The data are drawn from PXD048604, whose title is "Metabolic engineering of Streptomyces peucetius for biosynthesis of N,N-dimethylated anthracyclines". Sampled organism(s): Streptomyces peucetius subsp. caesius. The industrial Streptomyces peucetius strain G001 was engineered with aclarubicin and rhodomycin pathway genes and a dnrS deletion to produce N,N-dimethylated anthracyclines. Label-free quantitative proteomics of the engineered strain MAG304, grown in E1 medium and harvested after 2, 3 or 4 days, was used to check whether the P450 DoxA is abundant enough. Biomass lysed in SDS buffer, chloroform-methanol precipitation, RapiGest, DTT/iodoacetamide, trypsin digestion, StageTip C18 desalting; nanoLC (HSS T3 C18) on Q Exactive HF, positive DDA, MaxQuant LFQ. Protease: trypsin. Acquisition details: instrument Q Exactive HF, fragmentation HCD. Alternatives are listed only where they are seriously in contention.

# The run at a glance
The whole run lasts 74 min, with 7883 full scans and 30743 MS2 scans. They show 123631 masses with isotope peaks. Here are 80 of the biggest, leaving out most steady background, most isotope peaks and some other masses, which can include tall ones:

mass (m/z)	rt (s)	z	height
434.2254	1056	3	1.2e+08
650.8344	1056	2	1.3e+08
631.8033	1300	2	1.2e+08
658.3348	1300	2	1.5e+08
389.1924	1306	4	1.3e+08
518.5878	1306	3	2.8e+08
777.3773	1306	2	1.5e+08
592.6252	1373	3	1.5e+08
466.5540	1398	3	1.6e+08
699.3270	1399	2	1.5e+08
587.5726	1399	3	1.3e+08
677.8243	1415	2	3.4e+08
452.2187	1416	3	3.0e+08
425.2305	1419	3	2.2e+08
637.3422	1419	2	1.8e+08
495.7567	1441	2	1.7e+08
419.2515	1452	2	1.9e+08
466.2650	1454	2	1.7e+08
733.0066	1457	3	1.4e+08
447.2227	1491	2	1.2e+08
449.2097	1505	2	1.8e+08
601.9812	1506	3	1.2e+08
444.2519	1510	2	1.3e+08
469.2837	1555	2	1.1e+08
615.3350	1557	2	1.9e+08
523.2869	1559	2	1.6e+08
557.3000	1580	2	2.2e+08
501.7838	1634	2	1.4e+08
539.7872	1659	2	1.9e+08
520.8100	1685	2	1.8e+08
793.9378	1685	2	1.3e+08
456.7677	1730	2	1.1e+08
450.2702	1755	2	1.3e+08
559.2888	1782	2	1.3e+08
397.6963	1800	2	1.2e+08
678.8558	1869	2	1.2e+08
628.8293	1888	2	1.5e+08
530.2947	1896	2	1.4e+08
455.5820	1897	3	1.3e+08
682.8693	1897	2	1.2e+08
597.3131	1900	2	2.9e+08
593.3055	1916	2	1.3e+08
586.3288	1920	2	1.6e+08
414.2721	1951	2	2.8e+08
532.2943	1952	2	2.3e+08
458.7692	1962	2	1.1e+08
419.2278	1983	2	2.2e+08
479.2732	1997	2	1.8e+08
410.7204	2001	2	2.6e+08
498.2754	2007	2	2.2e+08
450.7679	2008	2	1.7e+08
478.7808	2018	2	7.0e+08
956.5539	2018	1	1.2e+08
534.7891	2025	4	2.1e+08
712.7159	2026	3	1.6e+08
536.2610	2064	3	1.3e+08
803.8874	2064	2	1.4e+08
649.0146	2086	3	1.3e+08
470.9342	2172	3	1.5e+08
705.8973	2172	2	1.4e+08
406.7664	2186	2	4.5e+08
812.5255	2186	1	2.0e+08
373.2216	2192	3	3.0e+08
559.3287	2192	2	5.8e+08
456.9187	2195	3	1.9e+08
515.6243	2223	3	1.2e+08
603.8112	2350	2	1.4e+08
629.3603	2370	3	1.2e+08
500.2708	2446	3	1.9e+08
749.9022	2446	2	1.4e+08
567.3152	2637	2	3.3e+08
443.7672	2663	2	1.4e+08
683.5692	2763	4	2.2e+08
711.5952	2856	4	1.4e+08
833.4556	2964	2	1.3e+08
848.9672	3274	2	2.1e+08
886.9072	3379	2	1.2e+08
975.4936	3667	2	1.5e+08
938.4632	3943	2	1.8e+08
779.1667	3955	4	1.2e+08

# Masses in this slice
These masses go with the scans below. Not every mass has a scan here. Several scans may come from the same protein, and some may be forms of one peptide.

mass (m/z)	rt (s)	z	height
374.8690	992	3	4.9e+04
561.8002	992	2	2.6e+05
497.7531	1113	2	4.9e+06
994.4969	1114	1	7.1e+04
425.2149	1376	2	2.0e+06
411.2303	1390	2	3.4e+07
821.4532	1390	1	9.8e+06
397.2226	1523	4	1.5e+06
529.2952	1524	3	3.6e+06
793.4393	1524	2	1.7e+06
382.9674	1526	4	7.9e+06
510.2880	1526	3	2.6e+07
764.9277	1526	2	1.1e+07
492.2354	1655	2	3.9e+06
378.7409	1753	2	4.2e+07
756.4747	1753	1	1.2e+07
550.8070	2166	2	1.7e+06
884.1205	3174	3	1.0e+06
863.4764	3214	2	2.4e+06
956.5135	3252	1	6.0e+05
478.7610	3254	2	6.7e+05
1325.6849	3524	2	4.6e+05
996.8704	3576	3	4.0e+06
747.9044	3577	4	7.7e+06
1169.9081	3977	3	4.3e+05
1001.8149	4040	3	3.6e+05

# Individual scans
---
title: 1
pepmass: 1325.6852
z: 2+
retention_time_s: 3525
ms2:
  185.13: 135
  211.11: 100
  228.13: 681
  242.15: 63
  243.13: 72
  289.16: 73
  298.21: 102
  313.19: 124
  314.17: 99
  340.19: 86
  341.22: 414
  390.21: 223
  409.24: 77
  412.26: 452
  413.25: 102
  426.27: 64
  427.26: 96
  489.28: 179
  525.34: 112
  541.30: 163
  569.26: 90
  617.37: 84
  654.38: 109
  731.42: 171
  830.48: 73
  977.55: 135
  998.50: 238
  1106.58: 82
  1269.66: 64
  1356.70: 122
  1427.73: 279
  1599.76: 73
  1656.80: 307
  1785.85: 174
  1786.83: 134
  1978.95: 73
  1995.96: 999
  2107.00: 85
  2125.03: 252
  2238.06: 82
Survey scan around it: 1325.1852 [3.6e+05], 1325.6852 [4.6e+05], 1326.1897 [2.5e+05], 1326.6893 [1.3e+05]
Peak labels: 1995.96 [y19] | 228.13 [b2] | 412.26 [b4] | 341.22 [b3] | 1656.80 [y16] | 1427.73 [y13] | 2125.03 [y20] | 998.50 [y19++] | 390.21 [y4] | 489.28 [y5] | 1785.85 [y17] | 731.42 [y7] | 977.55 [y9] | 185.13 [int. IA] | 313.19 [int. QIA] | 1356.70 [y12] | 525.34 [b5] | 654.38 [b6] | 298.21 [int. IAI] | 211.11 [b2-NH3] | 427.26 [int. IAIE] | 569.26 [int. PIEGGD] | 340.19 [int. IEP] | 2107.00 [y20-H2O] | 617.37 [y6] | 1106.58 [y10] | 289.16 [y3] | 1599.76 [y15] | 830.48 [y8] | 1978.95 [y19-NH3] | 243.13 [int. IE] | 426.27 [int. QIAI] | 1269.66 [y11] | 242.15 [int. QI]
Top candidate: VQIAIEPIEGGDASYEFVNKVTGGR selected as M+1
Posterior probability: 0.99
Protein: Elongation factor G (fusA, A0ABY6IAE1)

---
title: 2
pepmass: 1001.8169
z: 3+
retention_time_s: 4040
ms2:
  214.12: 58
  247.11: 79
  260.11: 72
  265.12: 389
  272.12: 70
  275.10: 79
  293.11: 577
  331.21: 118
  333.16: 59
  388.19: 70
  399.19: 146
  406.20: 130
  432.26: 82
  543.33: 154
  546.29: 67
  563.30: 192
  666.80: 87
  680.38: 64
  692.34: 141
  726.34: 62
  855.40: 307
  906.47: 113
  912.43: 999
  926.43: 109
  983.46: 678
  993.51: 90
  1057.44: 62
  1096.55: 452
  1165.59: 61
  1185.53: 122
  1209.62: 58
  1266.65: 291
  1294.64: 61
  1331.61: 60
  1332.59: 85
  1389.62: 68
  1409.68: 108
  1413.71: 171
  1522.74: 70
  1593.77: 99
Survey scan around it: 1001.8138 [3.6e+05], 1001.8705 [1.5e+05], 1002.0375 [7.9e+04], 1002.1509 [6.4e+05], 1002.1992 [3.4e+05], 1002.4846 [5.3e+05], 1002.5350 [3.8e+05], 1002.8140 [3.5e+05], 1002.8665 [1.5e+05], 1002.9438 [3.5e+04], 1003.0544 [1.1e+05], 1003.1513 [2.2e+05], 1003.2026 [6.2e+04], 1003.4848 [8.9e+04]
Peak labels: 912.43 [y8] | 983.46 [y9] | 293.11 [b2] | 1096.55 [y10] | 265.12 [a2] | 855.40 [y7] | 1266.65 [y12] | 563.30 [y5] | 1413.71 [y13] | 399.19 [int. PSVD] | 692.34 [y6] | 406.20 [b3] | 331.21 [y3] | 432.26 [y4] | 275.10 [b2-H2O] | 260.11 [int. MQ] | 388.19 [b3-H2O] | 1331.61 [b13] | 333.16 [int. QFG] | 1209.62 [y11]
Top candidate: EYIPSVDAGAQEAMQFGILAGYEMTGVR
Posterior probability: 0.99
Protein: Elongation factor G (fusA, A0ABY6IAE1)

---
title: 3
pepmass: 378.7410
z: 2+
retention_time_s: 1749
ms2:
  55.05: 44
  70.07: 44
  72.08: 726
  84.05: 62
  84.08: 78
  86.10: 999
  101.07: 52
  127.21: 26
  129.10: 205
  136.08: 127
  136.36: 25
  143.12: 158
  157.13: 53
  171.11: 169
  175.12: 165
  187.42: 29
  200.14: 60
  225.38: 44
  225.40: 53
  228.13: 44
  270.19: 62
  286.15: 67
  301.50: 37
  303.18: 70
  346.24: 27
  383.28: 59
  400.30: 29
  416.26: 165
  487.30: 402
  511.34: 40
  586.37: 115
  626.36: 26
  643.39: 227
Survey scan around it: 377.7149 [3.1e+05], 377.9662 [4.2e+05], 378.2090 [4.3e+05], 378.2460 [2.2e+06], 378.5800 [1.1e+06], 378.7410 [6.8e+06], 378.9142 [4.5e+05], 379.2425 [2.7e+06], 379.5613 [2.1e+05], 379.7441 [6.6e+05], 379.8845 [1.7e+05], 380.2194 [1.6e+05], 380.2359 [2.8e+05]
Peak labels: 86.10 [imm L/I] | 72.08 [imm V] | 487.30 [y4] | 643.39 [y6] | 171.11 [b2] | 416.26 [y3] | 175.12 [y1] | 143.12 [a2] | 586.37 [y5] | 303.18 [y2] | 286.15 [y2-NH3] | 84.05 [imm Q-NH3] | 101.07 [imm Q] | 228.13 [int. GVA] | 626.36 [y6-NH3]
Top candidate: LGVAIQR
Posterior probability: 0.99
Protein: Elongation factor G (fusA, A0ABY6IAE1)

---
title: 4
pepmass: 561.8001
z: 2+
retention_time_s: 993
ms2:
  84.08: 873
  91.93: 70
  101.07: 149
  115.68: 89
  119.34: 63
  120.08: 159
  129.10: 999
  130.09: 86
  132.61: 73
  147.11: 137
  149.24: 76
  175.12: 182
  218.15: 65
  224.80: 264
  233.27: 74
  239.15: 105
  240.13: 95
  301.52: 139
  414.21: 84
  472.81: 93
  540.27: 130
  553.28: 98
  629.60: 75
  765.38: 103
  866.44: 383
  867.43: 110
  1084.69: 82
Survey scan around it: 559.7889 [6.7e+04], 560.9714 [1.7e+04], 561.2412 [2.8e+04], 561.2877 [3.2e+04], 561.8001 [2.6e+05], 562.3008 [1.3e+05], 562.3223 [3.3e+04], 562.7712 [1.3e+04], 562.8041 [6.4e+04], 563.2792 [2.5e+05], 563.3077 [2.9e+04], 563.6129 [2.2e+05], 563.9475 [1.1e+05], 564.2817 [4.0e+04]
Peak labels: 129.10 [y1-H2O] | 84.08 [imm K-NH3] | 866.44 [y9] | 120.08 [imm F] | 101.07 [imm Q] | 147.11 [y1] | 239.15 [b2-H2O] | 765.38 [y8] | 553.28 [precursor-NH3++] | 240.13 [b2-NH3] | 130.09 [y1-NH3] | 218.15 [y2]
Top candidate: KQTGGTGQFAK
Posterior probability: 0.90
Protein: Elongation factor G (fusA, A0ABY6IAE1)

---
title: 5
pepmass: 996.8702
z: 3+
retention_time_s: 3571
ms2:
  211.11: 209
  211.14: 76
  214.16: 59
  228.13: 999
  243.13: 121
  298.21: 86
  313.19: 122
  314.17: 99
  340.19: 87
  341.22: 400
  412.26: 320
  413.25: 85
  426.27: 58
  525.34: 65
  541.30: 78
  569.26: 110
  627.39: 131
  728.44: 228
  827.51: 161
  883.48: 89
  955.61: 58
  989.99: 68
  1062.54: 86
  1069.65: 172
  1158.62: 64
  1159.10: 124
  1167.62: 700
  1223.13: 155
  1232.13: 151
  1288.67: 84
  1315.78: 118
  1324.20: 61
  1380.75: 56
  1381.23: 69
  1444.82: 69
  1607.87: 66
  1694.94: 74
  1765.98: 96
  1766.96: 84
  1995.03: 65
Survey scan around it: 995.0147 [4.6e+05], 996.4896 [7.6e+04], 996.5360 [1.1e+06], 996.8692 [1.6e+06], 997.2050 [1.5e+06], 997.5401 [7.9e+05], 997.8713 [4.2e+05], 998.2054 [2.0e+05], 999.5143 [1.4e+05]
Peak labels: 228.13 [b2] | 1167.62 [y22++] | 341.22 [b3] | 412.26 [b4] | 728.44 [y7] | 211.11 [b2-NH3] | 1069.65 [y10] | 827.51 [y8] | 1223.13 [y23-H2O++] | 1232.13 [y23++] | 627.39 [y6] | 1159.10 [y22-NH3++] | 313.19 [int. QIA] | 243.13 [int. IE] | 1315.78 [y12] | 569.26 [int. PIEGGD] | 314.17 [int. AIE] | 1765.98 [y16] | 883.48 [y16++] | 340.19 [int. IEP] | 298.21 [int. IAI] | 1062.54 [y20++] | 1288.67 [y24++] | 211.14 [int. PI] | 1694.94 [y15] | 1444.82 [y13] | 1607.87 [y14] | 1995.03 [y19] | 525.34 [b5] | 1158.62 [y22-H2O++] | 1324.20 [y25++] | 426.27 [int. QIAI] | 955.61 [y9] | 1380.75 [y26++]
Top candidate: VQIAIEPIEGGDASYEFVNKVTGGRIPK selected as M+1
Posterior probability: 0.99
Protein: Elongation factor G (fusA, A0ABY6IAE1)

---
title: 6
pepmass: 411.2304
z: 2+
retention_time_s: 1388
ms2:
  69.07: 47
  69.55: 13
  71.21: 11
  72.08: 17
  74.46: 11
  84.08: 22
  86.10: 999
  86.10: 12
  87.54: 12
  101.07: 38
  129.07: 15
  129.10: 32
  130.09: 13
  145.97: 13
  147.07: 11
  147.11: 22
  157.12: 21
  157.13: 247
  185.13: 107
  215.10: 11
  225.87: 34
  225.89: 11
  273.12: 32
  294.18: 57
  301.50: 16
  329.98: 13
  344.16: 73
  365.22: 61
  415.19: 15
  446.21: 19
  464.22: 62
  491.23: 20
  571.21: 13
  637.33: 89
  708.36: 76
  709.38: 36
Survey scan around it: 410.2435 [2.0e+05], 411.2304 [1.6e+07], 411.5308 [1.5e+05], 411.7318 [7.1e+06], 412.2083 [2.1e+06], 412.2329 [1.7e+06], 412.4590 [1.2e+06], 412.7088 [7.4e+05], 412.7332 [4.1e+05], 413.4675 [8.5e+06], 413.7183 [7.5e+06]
Peak labels: 86.10 [imm L/I] | 157.13 [a2] | 185.13 [b2] | 637.33 [y6] | 708.36 [y7] | 344.16 [int. AGSQ] | 365.22 [y3] | 294.18 [y2] | 101.07 [imm Q] | 129.10 [y1-H2O] | 273.12 [int. GSQ] | 84.08 [imm K-NH3] | 147.11 [y1] | 129.07 [int. AG] | 130.09 [y1-NH3]
Top candidate: IAGSQAFK
Posterior probability: 0.99
Protein: Elongation factor G (fusA, A0ABY6IAE1)

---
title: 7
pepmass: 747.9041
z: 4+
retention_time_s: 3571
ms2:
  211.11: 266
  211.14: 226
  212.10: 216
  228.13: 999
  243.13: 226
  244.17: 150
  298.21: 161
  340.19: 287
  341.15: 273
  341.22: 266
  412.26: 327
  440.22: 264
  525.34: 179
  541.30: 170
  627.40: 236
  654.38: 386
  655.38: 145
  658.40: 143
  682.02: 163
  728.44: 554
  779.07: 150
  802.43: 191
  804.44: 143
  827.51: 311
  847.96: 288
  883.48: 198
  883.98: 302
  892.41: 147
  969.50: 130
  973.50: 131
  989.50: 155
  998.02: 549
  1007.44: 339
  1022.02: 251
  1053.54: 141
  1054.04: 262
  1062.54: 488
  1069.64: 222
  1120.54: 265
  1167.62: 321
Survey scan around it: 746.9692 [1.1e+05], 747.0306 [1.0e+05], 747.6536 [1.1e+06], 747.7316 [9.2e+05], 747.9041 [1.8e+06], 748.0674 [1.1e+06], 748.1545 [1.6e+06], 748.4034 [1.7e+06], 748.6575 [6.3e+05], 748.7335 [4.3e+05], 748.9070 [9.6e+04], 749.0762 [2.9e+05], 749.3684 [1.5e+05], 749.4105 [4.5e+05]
Peak labels: 228.13 [b2] | 728.44 [y7] | 998.02 [y19++] | 1062.54 [y20++] | 654.38 [b6] | 412.26 [b4] | 1167.62 [y22++] | 827.51 [y8] | 883.98 [y16++ iso1] | 847.96 [y15++] | 340.19 [int. IEP] | 211.11 [b2-NH3] | 341.22 [b3] | 1054.04 [y20-NH3++] | 627.40 [y6] | 211.14 [int. PI] | 243.13 [int. IE] | 1069.64 [y10] | 883.48 [y16++] | 525.34 [b5] | 298.21 [int. IAI] | 989.50 [y19-NH3++] | 244.17 [y2] | 658.40 [y12++] | 804.44 [y14++] | 1053.54 [y20-H2O++] | 969.50 [y18++]
Top candidate: VQIAIEPIEGGDASYEFVNKVTGGRIPK selected as M+1
Posterior probability: 0.99
Protein: Elongation factor G (fusA, A0ABY6IAE1)

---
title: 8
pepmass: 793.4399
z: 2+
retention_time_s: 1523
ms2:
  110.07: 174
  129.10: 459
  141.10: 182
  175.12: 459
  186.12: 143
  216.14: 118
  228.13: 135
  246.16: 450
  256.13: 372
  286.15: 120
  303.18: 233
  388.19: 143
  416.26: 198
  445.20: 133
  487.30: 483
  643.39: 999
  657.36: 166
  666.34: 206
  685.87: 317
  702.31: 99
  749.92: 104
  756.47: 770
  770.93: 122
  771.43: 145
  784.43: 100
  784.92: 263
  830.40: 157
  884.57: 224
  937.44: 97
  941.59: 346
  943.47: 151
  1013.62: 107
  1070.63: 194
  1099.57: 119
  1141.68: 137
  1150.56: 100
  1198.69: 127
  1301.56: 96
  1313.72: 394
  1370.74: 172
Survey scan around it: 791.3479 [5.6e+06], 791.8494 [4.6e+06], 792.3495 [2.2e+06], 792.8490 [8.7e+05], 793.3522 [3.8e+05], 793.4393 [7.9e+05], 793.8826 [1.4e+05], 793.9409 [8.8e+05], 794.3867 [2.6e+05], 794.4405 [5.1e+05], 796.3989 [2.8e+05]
Peak labels: -
Top candidate: unknown

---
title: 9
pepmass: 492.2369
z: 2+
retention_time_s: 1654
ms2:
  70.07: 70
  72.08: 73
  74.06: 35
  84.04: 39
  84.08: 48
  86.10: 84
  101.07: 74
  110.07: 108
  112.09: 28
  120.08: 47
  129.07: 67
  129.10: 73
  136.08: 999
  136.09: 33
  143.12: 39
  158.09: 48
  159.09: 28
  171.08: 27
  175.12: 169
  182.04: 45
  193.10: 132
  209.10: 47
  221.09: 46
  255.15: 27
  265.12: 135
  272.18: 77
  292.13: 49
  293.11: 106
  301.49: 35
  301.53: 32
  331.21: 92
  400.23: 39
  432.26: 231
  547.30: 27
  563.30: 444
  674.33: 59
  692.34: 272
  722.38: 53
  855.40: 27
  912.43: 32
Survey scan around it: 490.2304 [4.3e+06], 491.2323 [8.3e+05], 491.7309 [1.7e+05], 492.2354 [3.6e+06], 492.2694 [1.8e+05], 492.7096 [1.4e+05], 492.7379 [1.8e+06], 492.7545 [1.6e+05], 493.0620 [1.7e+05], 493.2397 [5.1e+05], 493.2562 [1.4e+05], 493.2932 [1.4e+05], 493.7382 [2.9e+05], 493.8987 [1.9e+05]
Relative to scan 2, the neutral mass is about 2019.97 Da lighter. Shared peaks include that scan's y3, y4, y5, y6, y7 and y8.
Peak labels: 136.08 [imm Y] | 563.30 [y5] | 692.34 [y6] | 432.26 [y4] | 175.12 [y1] | 265.12 [int. YE-CO] | 193.10 [int. GY-CO] | 293.11 [int. YE] | 331.21 [y3] | 101.07 [a2] | 72.08 [imm V] | 129.07 [b2] | 674.33 [y6-H2O] | 292.13 [b3] | 158.09 [y1-NH3] | 221.09 [int. GY] | 84.04 [imm E-H2O] | 74.06 [imm T] | 912.43 [y8] | 112.09 [imm R-NH3] | 855.40 [y7]
Top candidate: AGYEMTGVR
Posterior probability: 0.99
Protein: Elongation factor G (fusA, A0ABY6IAE1)

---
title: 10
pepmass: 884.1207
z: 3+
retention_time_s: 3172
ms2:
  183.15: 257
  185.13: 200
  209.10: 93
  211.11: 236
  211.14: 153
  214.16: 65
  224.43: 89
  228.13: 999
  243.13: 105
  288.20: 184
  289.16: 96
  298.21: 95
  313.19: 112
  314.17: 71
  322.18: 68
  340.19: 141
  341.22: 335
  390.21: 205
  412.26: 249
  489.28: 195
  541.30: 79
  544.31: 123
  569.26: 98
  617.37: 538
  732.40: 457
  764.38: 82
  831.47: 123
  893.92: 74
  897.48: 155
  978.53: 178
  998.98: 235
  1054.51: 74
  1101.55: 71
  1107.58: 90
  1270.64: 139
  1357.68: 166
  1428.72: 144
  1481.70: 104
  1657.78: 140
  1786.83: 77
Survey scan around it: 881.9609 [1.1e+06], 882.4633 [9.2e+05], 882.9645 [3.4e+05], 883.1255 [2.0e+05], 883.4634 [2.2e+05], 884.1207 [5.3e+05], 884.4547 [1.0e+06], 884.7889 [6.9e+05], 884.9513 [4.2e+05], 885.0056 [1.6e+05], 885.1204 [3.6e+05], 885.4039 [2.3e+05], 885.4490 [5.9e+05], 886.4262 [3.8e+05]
Peak labels: 228.13 [b2] | 617.37 [y6] | 732.40 [y7] | 341.22 [b3] | 183.15 [int. PI-CO] | 412.26 [b4] | 211.11 [b2-NH3] | 998.98 [y19++] | 390.21 [y4] | 185.13 [int. IA] | 489.28 [y5] | 978.53 [y9] | 1357.68 [y12] | 211.14 [int. PI] | 1428.72 [y13] | 340.19 [int. IEP] | 1657.78 [y16] | 1270.64 [y11] | 831.47 [y8] | 313.19 [int. QIA] | 243.13 [int. IE] | 569.26 [int. PIEGGD] | 289.16 [y3] | 298.21 [int. IAI] | 1107.58 [y10] | 1786.83 [y17] | 893.92 [y17++] | 1054.51 [y20-H2O++] | 314.17 [int. AIE]
Top candidate: VQIAIEPIEGGDASYEFVN(deam)KVTGGR
Posterior probability: 0.99
Protein: Elongation factor G (fusA, A0ABY6IAE1)

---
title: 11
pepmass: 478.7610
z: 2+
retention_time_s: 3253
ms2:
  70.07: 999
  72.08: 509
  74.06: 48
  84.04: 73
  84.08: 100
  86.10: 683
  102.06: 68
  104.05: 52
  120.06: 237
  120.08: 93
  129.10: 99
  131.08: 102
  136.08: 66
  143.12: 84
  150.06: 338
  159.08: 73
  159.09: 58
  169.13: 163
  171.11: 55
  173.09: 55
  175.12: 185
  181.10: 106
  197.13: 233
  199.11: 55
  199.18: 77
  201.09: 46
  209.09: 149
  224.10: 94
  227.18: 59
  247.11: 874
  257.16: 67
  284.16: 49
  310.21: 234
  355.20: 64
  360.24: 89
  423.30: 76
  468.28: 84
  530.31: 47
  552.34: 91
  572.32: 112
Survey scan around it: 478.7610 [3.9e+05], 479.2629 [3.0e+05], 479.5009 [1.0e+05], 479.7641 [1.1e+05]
Peak labels: 70.07 [imm P] | 247.11 [y2] | 86.10 [imm L/I] | 72.08 [imm V] | 150.06 [y1] | 310.21 [int. PVL] | 197.13 [int. PV] | 169.13 [int. PV-CO] | 131.08 [a2] | 552.34 [int. PVLLE] | 468.28 [b5] | 199.18 [int. LL-CO] | 84.04 [imm E-H2O] | 159.08 [b2] | 102.06 [imm E] | 355.20 [b4] | 227.18 [int. LL] | 104.05 [imm M] | 284.16 [int. SPV]
Top candidate: ASPVLLEPM
Posterior probability: 0.98
Protein: Elongation factor G (fusA, A0ABY6IAE1)

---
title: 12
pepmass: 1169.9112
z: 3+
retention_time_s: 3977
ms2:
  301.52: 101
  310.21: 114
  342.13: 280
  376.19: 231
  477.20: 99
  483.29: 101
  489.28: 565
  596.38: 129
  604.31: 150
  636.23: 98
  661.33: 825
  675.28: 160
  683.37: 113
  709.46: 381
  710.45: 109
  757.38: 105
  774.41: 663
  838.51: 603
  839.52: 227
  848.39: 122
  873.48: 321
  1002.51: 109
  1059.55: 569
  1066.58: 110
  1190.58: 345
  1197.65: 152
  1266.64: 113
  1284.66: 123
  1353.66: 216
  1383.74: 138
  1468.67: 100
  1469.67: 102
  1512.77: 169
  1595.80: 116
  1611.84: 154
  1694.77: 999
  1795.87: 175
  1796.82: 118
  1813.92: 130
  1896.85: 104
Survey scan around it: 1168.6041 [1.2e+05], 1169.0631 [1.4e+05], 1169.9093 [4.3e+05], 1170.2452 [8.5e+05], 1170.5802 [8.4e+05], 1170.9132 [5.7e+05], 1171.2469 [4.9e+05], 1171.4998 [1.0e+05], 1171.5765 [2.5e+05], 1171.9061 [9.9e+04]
Peak labels: 1694.77 [y15] | 661.33 [y6] | 774.41 [y7] | 838.51 [b8] | 1059.55 [y10] | 489.28 [y4] | 709.46 [b7] | 1190.58 [y11] | 873.48 [y8] | 342.13 [int. PED] | 376.19 [y3] | 1353.66 [y12] | 1512.77 [b14] | 1611.84 [b15] | 1197.65 [b11] | 604.31 [y5] | 1383.74 [b13] | 1813.92 [b17] | 596.38 [b6] | 1284.66 [b12] | 310.21 [int. PVL] | 1266.64 [b12-H2O] | 683.37 [b13-H2O++] | 1066.58 [b10] | 1002.51 [y9] | 757.38 [y7-NH3] | 1896.85 [y17] | 1469.67 [y13 iso1] | 483.29 [b5] | 1468.67 [y13] | 636.23 [int. PEDYM]
Top candidate: KASPVLLEPMMSVEVTTPEDYMGEVIGDINSR
Posterior probability: 0.99
Protein: Elongation factor G (fusA, A0ABY6IAE1)

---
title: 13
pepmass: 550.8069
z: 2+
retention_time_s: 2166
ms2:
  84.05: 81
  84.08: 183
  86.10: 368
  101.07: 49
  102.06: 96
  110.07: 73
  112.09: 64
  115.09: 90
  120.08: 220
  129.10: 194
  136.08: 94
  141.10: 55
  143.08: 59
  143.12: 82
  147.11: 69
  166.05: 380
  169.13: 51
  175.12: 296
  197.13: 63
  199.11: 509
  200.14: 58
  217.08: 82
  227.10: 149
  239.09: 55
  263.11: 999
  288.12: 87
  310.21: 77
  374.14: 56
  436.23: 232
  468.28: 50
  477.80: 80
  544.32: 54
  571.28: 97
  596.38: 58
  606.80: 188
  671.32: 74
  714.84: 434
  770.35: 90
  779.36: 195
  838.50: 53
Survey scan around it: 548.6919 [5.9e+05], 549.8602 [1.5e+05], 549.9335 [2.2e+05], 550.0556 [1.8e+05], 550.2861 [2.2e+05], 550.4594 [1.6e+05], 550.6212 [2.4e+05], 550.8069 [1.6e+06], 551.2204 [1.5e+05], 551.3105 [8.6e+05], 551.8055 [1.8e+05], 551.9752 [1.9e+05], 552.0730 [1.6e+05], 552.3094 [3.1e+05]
Peak labels: 263.11 [y2] | 199.11 [y2-CH4SO] | 166.05 [y1] | 86.10 [imm L/I] | 84.08 [imm K-NH3] | 102.06 [imm E] | 84.05 [imm E-H2O] | 310.21 [int. PVL] | 596.38 [b6] | 200.14 [b2] | 374.14 [y3-H2O] | 838.50 [b8] | 468.28 [b9++]
Top candidate: KASPVLLEPM(ox)
Posterior probability: 0.60
Protein: Elongation factor G (fusA, A0ABY6IAE1), if the peptide is right

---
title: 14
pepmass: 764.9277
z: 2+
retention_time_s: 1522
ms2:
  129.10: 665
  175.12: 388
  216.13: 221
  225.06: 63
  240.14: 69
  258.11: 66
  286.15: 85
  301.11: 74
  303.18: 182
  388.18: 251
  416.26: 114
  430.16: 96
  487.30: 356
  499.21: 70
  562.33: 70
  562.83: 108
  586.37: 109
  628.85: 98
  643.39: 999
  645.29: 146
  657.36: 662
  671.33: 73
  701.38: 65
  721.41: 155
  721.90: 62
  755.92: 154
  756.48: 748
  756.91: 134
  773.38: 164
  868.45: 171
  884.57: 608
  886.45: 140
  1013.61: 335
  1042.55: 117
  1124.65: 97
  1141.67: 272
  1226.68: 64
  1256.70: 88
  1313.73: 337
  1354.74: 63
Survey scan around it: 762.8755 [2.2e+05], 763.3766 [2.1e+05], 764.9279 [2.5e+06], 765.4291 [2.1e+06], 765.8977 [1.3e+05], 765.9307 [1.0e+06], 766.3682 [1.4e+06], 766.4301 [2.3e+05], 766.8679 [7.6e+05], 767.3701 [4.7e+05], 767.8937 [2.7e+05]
Relative to scan 3, the neutral mass is about 772.37 Da heavier. Recurring here: that scan's y1, y2, y3, y4, y5 and y6.
Peak labels: 643.39 [y6] | 756.48 [y7] | 657.36 [y12++] | 884.57 [y8] | 175.12 [y1] | 487.30 [y4] | 1313.73 [y12] | 1013.61 [y9] | 1141.67 [y10] | 388.18 [b4] | 216.13 [b2] | 303.18 [y2] | 868.45 [b8-H2O] | 773.38 [b7] | 721.41 [y13++] | 755.92 [precursor-H2O++] | 645.29 [b6] | 886.45 [b8] | 1042.55 [b10] | 416.26 [y3] | 586.37 [y5] | 562.83 [y10-NH3++] | 628.85 [y11++] | 1124.65 [y10-NH3] | 430.16 [int. GDQE] | 1256.70 [y11] | 286.15 [y2-NH3] | 301.11 [int. GDQ] | 562.33 [y10-H2O++] | 499.21 [b5-NH3] | 258.11 [int. QE] | 1226.68 [b12] | 1354.74 [b13]
Top candidate: SKGDQEKLGVAIQR
Posterior probability: 0.99
Protein: Elongation factor G (fusA, A0ABY6IAE1)

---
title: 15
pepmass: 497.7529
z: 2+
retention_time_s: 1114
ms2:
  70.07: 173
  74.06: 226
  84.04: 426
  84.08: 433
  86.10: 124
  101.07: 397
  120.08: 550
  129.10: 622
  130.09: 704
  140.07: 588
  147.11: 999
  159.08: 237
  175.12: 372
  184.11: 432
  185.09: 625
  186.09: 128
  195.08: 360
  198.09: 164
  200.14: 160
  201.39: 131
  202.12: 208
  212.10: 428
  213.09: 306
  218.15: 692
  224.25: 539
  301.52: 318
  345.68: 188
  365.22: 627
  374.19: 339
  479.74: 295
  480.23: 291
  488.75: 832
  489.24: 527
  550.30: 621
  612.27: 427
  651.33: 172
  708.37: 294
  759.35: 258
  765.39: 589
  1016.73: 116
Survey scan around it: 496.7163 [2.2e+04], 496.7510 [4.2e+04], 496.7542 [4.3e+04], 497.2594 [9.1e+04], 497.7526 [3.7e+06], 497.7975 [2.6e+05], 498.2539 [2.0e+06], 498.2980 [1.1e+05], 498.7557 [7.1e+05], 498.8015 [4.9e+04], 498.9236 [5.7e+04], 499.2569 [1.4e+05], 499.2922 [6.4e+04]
Relative to scan 4, the neutral mass is about 128.09 Da lighter. The peaks in common include that scan's y1, y2 and y8.
Peak labels: 147.11 [y1] | 488.75 [precursor-H2O++] | 130.09 [y1-NH3] | 218.15 [y2] | 365.22 [y3] | 129.10 [y1-H2O] | 550.30 [y5] | 765.39 [y8] | 120.08 [imm F] | 489.24 [precursor-NH3++] | 84.08 [imm K-NH3] | 212.10 [b2-H2O] | 612.27 [b7-H2O] | 84.04 [imm Q-NH3] | 101.07 [a1] | 374.19 [y8-H2O++] | 213.09 [b2-NH3] | 708.37 [y7] | 759.35 [b8-H2O] | 159.08 [int. TG] | 74.06 [imm T] | 202.12 [a2] | 345.68 [y7-H2O++] | 651.33 [y6] | 200.14 [y2-H2O] | 186.09 [int. GQ]
Top candidate: QTGGTGQFAK
Posterior probability: 0.99
Protein: Elongation factor G (fusA, A0ABY6IAE1)

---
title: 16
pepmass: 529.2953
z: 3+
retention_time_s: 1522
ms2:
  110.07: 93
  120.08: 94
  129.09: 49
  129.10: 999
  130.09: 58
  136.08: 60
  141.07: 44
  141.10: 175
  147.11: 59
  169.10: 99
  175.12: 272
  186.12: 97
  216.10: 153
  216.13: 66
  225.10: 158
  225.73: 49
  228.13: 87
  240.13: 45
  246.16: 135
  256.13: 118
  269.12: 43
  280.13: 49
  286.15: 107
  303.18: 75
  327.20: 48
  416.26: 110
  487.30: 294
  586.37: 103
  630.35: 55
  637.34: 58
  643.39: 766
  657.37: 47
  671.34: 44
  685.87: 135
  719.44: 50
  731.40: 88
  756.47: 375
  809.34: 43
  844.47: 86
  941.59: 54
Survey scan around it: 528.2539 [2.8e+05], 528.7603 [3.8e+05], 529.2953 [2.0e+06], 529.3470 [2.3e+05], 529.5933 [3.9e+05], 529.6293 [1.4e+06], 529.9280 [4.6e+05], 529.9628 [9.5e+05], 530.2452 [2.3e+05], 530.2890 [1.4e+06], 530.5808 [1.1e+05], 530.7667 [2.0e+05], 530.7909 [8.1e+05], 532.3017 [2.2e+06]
Against scan 14, this peptide measures about 57.02 Da heavier. The peaks in common include that scan's b2, y1, y2, y3, y4, y5, y6 and y7. Moved by the same mass, divided by the ion's charge: scan 14's y8 to 941.59, y11++ to 657.37, y12++ to 685.87.
Peak labels: 643.39 [y6] | 756.47 [y7] | 487.30 [y4] | 175.12 [y1] | 685.87 [y12++] | 256.13 [b3-NH3] | 416.26 [y3] | 286.15 [y2-NH3] | 586.37 [y5] | 186.12 [int. KG] | 228.13 [int. GVA] | 303.18 [y2] | 216.13 [b2] | 941.59 [y8] | 657.37 [y11++]
Top candidate: SKGDQEK(cam)LGVAIQR
Posterior probability: 0.85
Protein: Elongation factor G (fusA, A0ABY6IAE1)

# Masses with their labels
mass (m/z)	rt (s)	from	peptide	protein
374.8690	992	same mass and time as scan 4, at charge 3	KQTGGTGQFAK	fusA
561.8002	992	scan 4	KQTGGTGQFAK	fusA
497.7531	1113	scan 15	QTGGTGQFAK	fusA
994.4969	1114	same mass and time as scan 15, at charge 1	QTGGTGQFAK	fusA
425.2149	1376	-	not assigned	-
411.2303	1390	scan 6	IAGSQAFK	fusA
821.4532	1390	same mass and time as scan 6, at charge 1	IAGSQAFK	fusA
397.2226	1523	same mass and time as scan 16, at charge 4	SKGDQEK(cam)LGVAIQR	fusA
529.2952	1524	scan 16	SKGDQEK(cam)LGVAIQR	fusA
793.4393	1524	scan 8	not assigned	-
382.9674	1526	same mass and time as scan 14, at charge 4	SKGDQEKLGVAIQR	fusA
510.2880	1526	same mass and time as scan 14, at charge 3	SKGDQEKLGVAIQR	fusA
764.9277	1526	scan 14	SKGDQEKLGVAIQR	fusA
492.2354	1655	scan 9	AGYEMTGVR	fusA
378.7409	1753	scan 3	LGVAIQR	fusA
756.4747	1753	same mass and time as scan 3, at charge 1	LGVAIQR	fusA
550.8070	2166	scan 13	KASPVLLEPM(ox) (uncertain)	fusA, if the peptide is right
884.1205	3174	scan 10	VQIAIEPIEGGDASYEFVN(deam)KVTGGR	fusA
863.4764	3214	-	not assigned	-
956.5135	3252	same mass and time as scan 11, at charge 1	ASPVLLEPM	fusA
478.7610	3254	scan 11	ASPVLLEPM	fusA
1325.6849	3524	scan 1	VQIAIEPIEGGDASYEFVNKVTGGR selected as M+1	fusA
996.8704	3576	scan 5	VQIAIEPIEGGDASYEFVNKVTGGRIPK selected as M+1	fusA
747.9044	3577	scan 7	VQIAIEPIEGGDASYEFVNKVTGGRIPK selected as M+1	fusA
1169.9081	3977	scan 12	KASPVLLEPMMSVEVTTPEDYMGEVIGDINSR	fusA
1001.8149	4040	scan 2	EYIPSVDAGAQEAMQFGILAGYEMTGVR	fusA

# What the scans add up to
- Scans 1, 2, 3, 4, 5, 6, 7, 9, 10, 11, 12, 14, 15 and 16: 11 peptides of Elongation factor G (fusA, A0ABY6IAE1). These scans cover residues 429-442, 512-578, 598-605 and 610-641 of its 708 residues. Scan 13 may belong here too.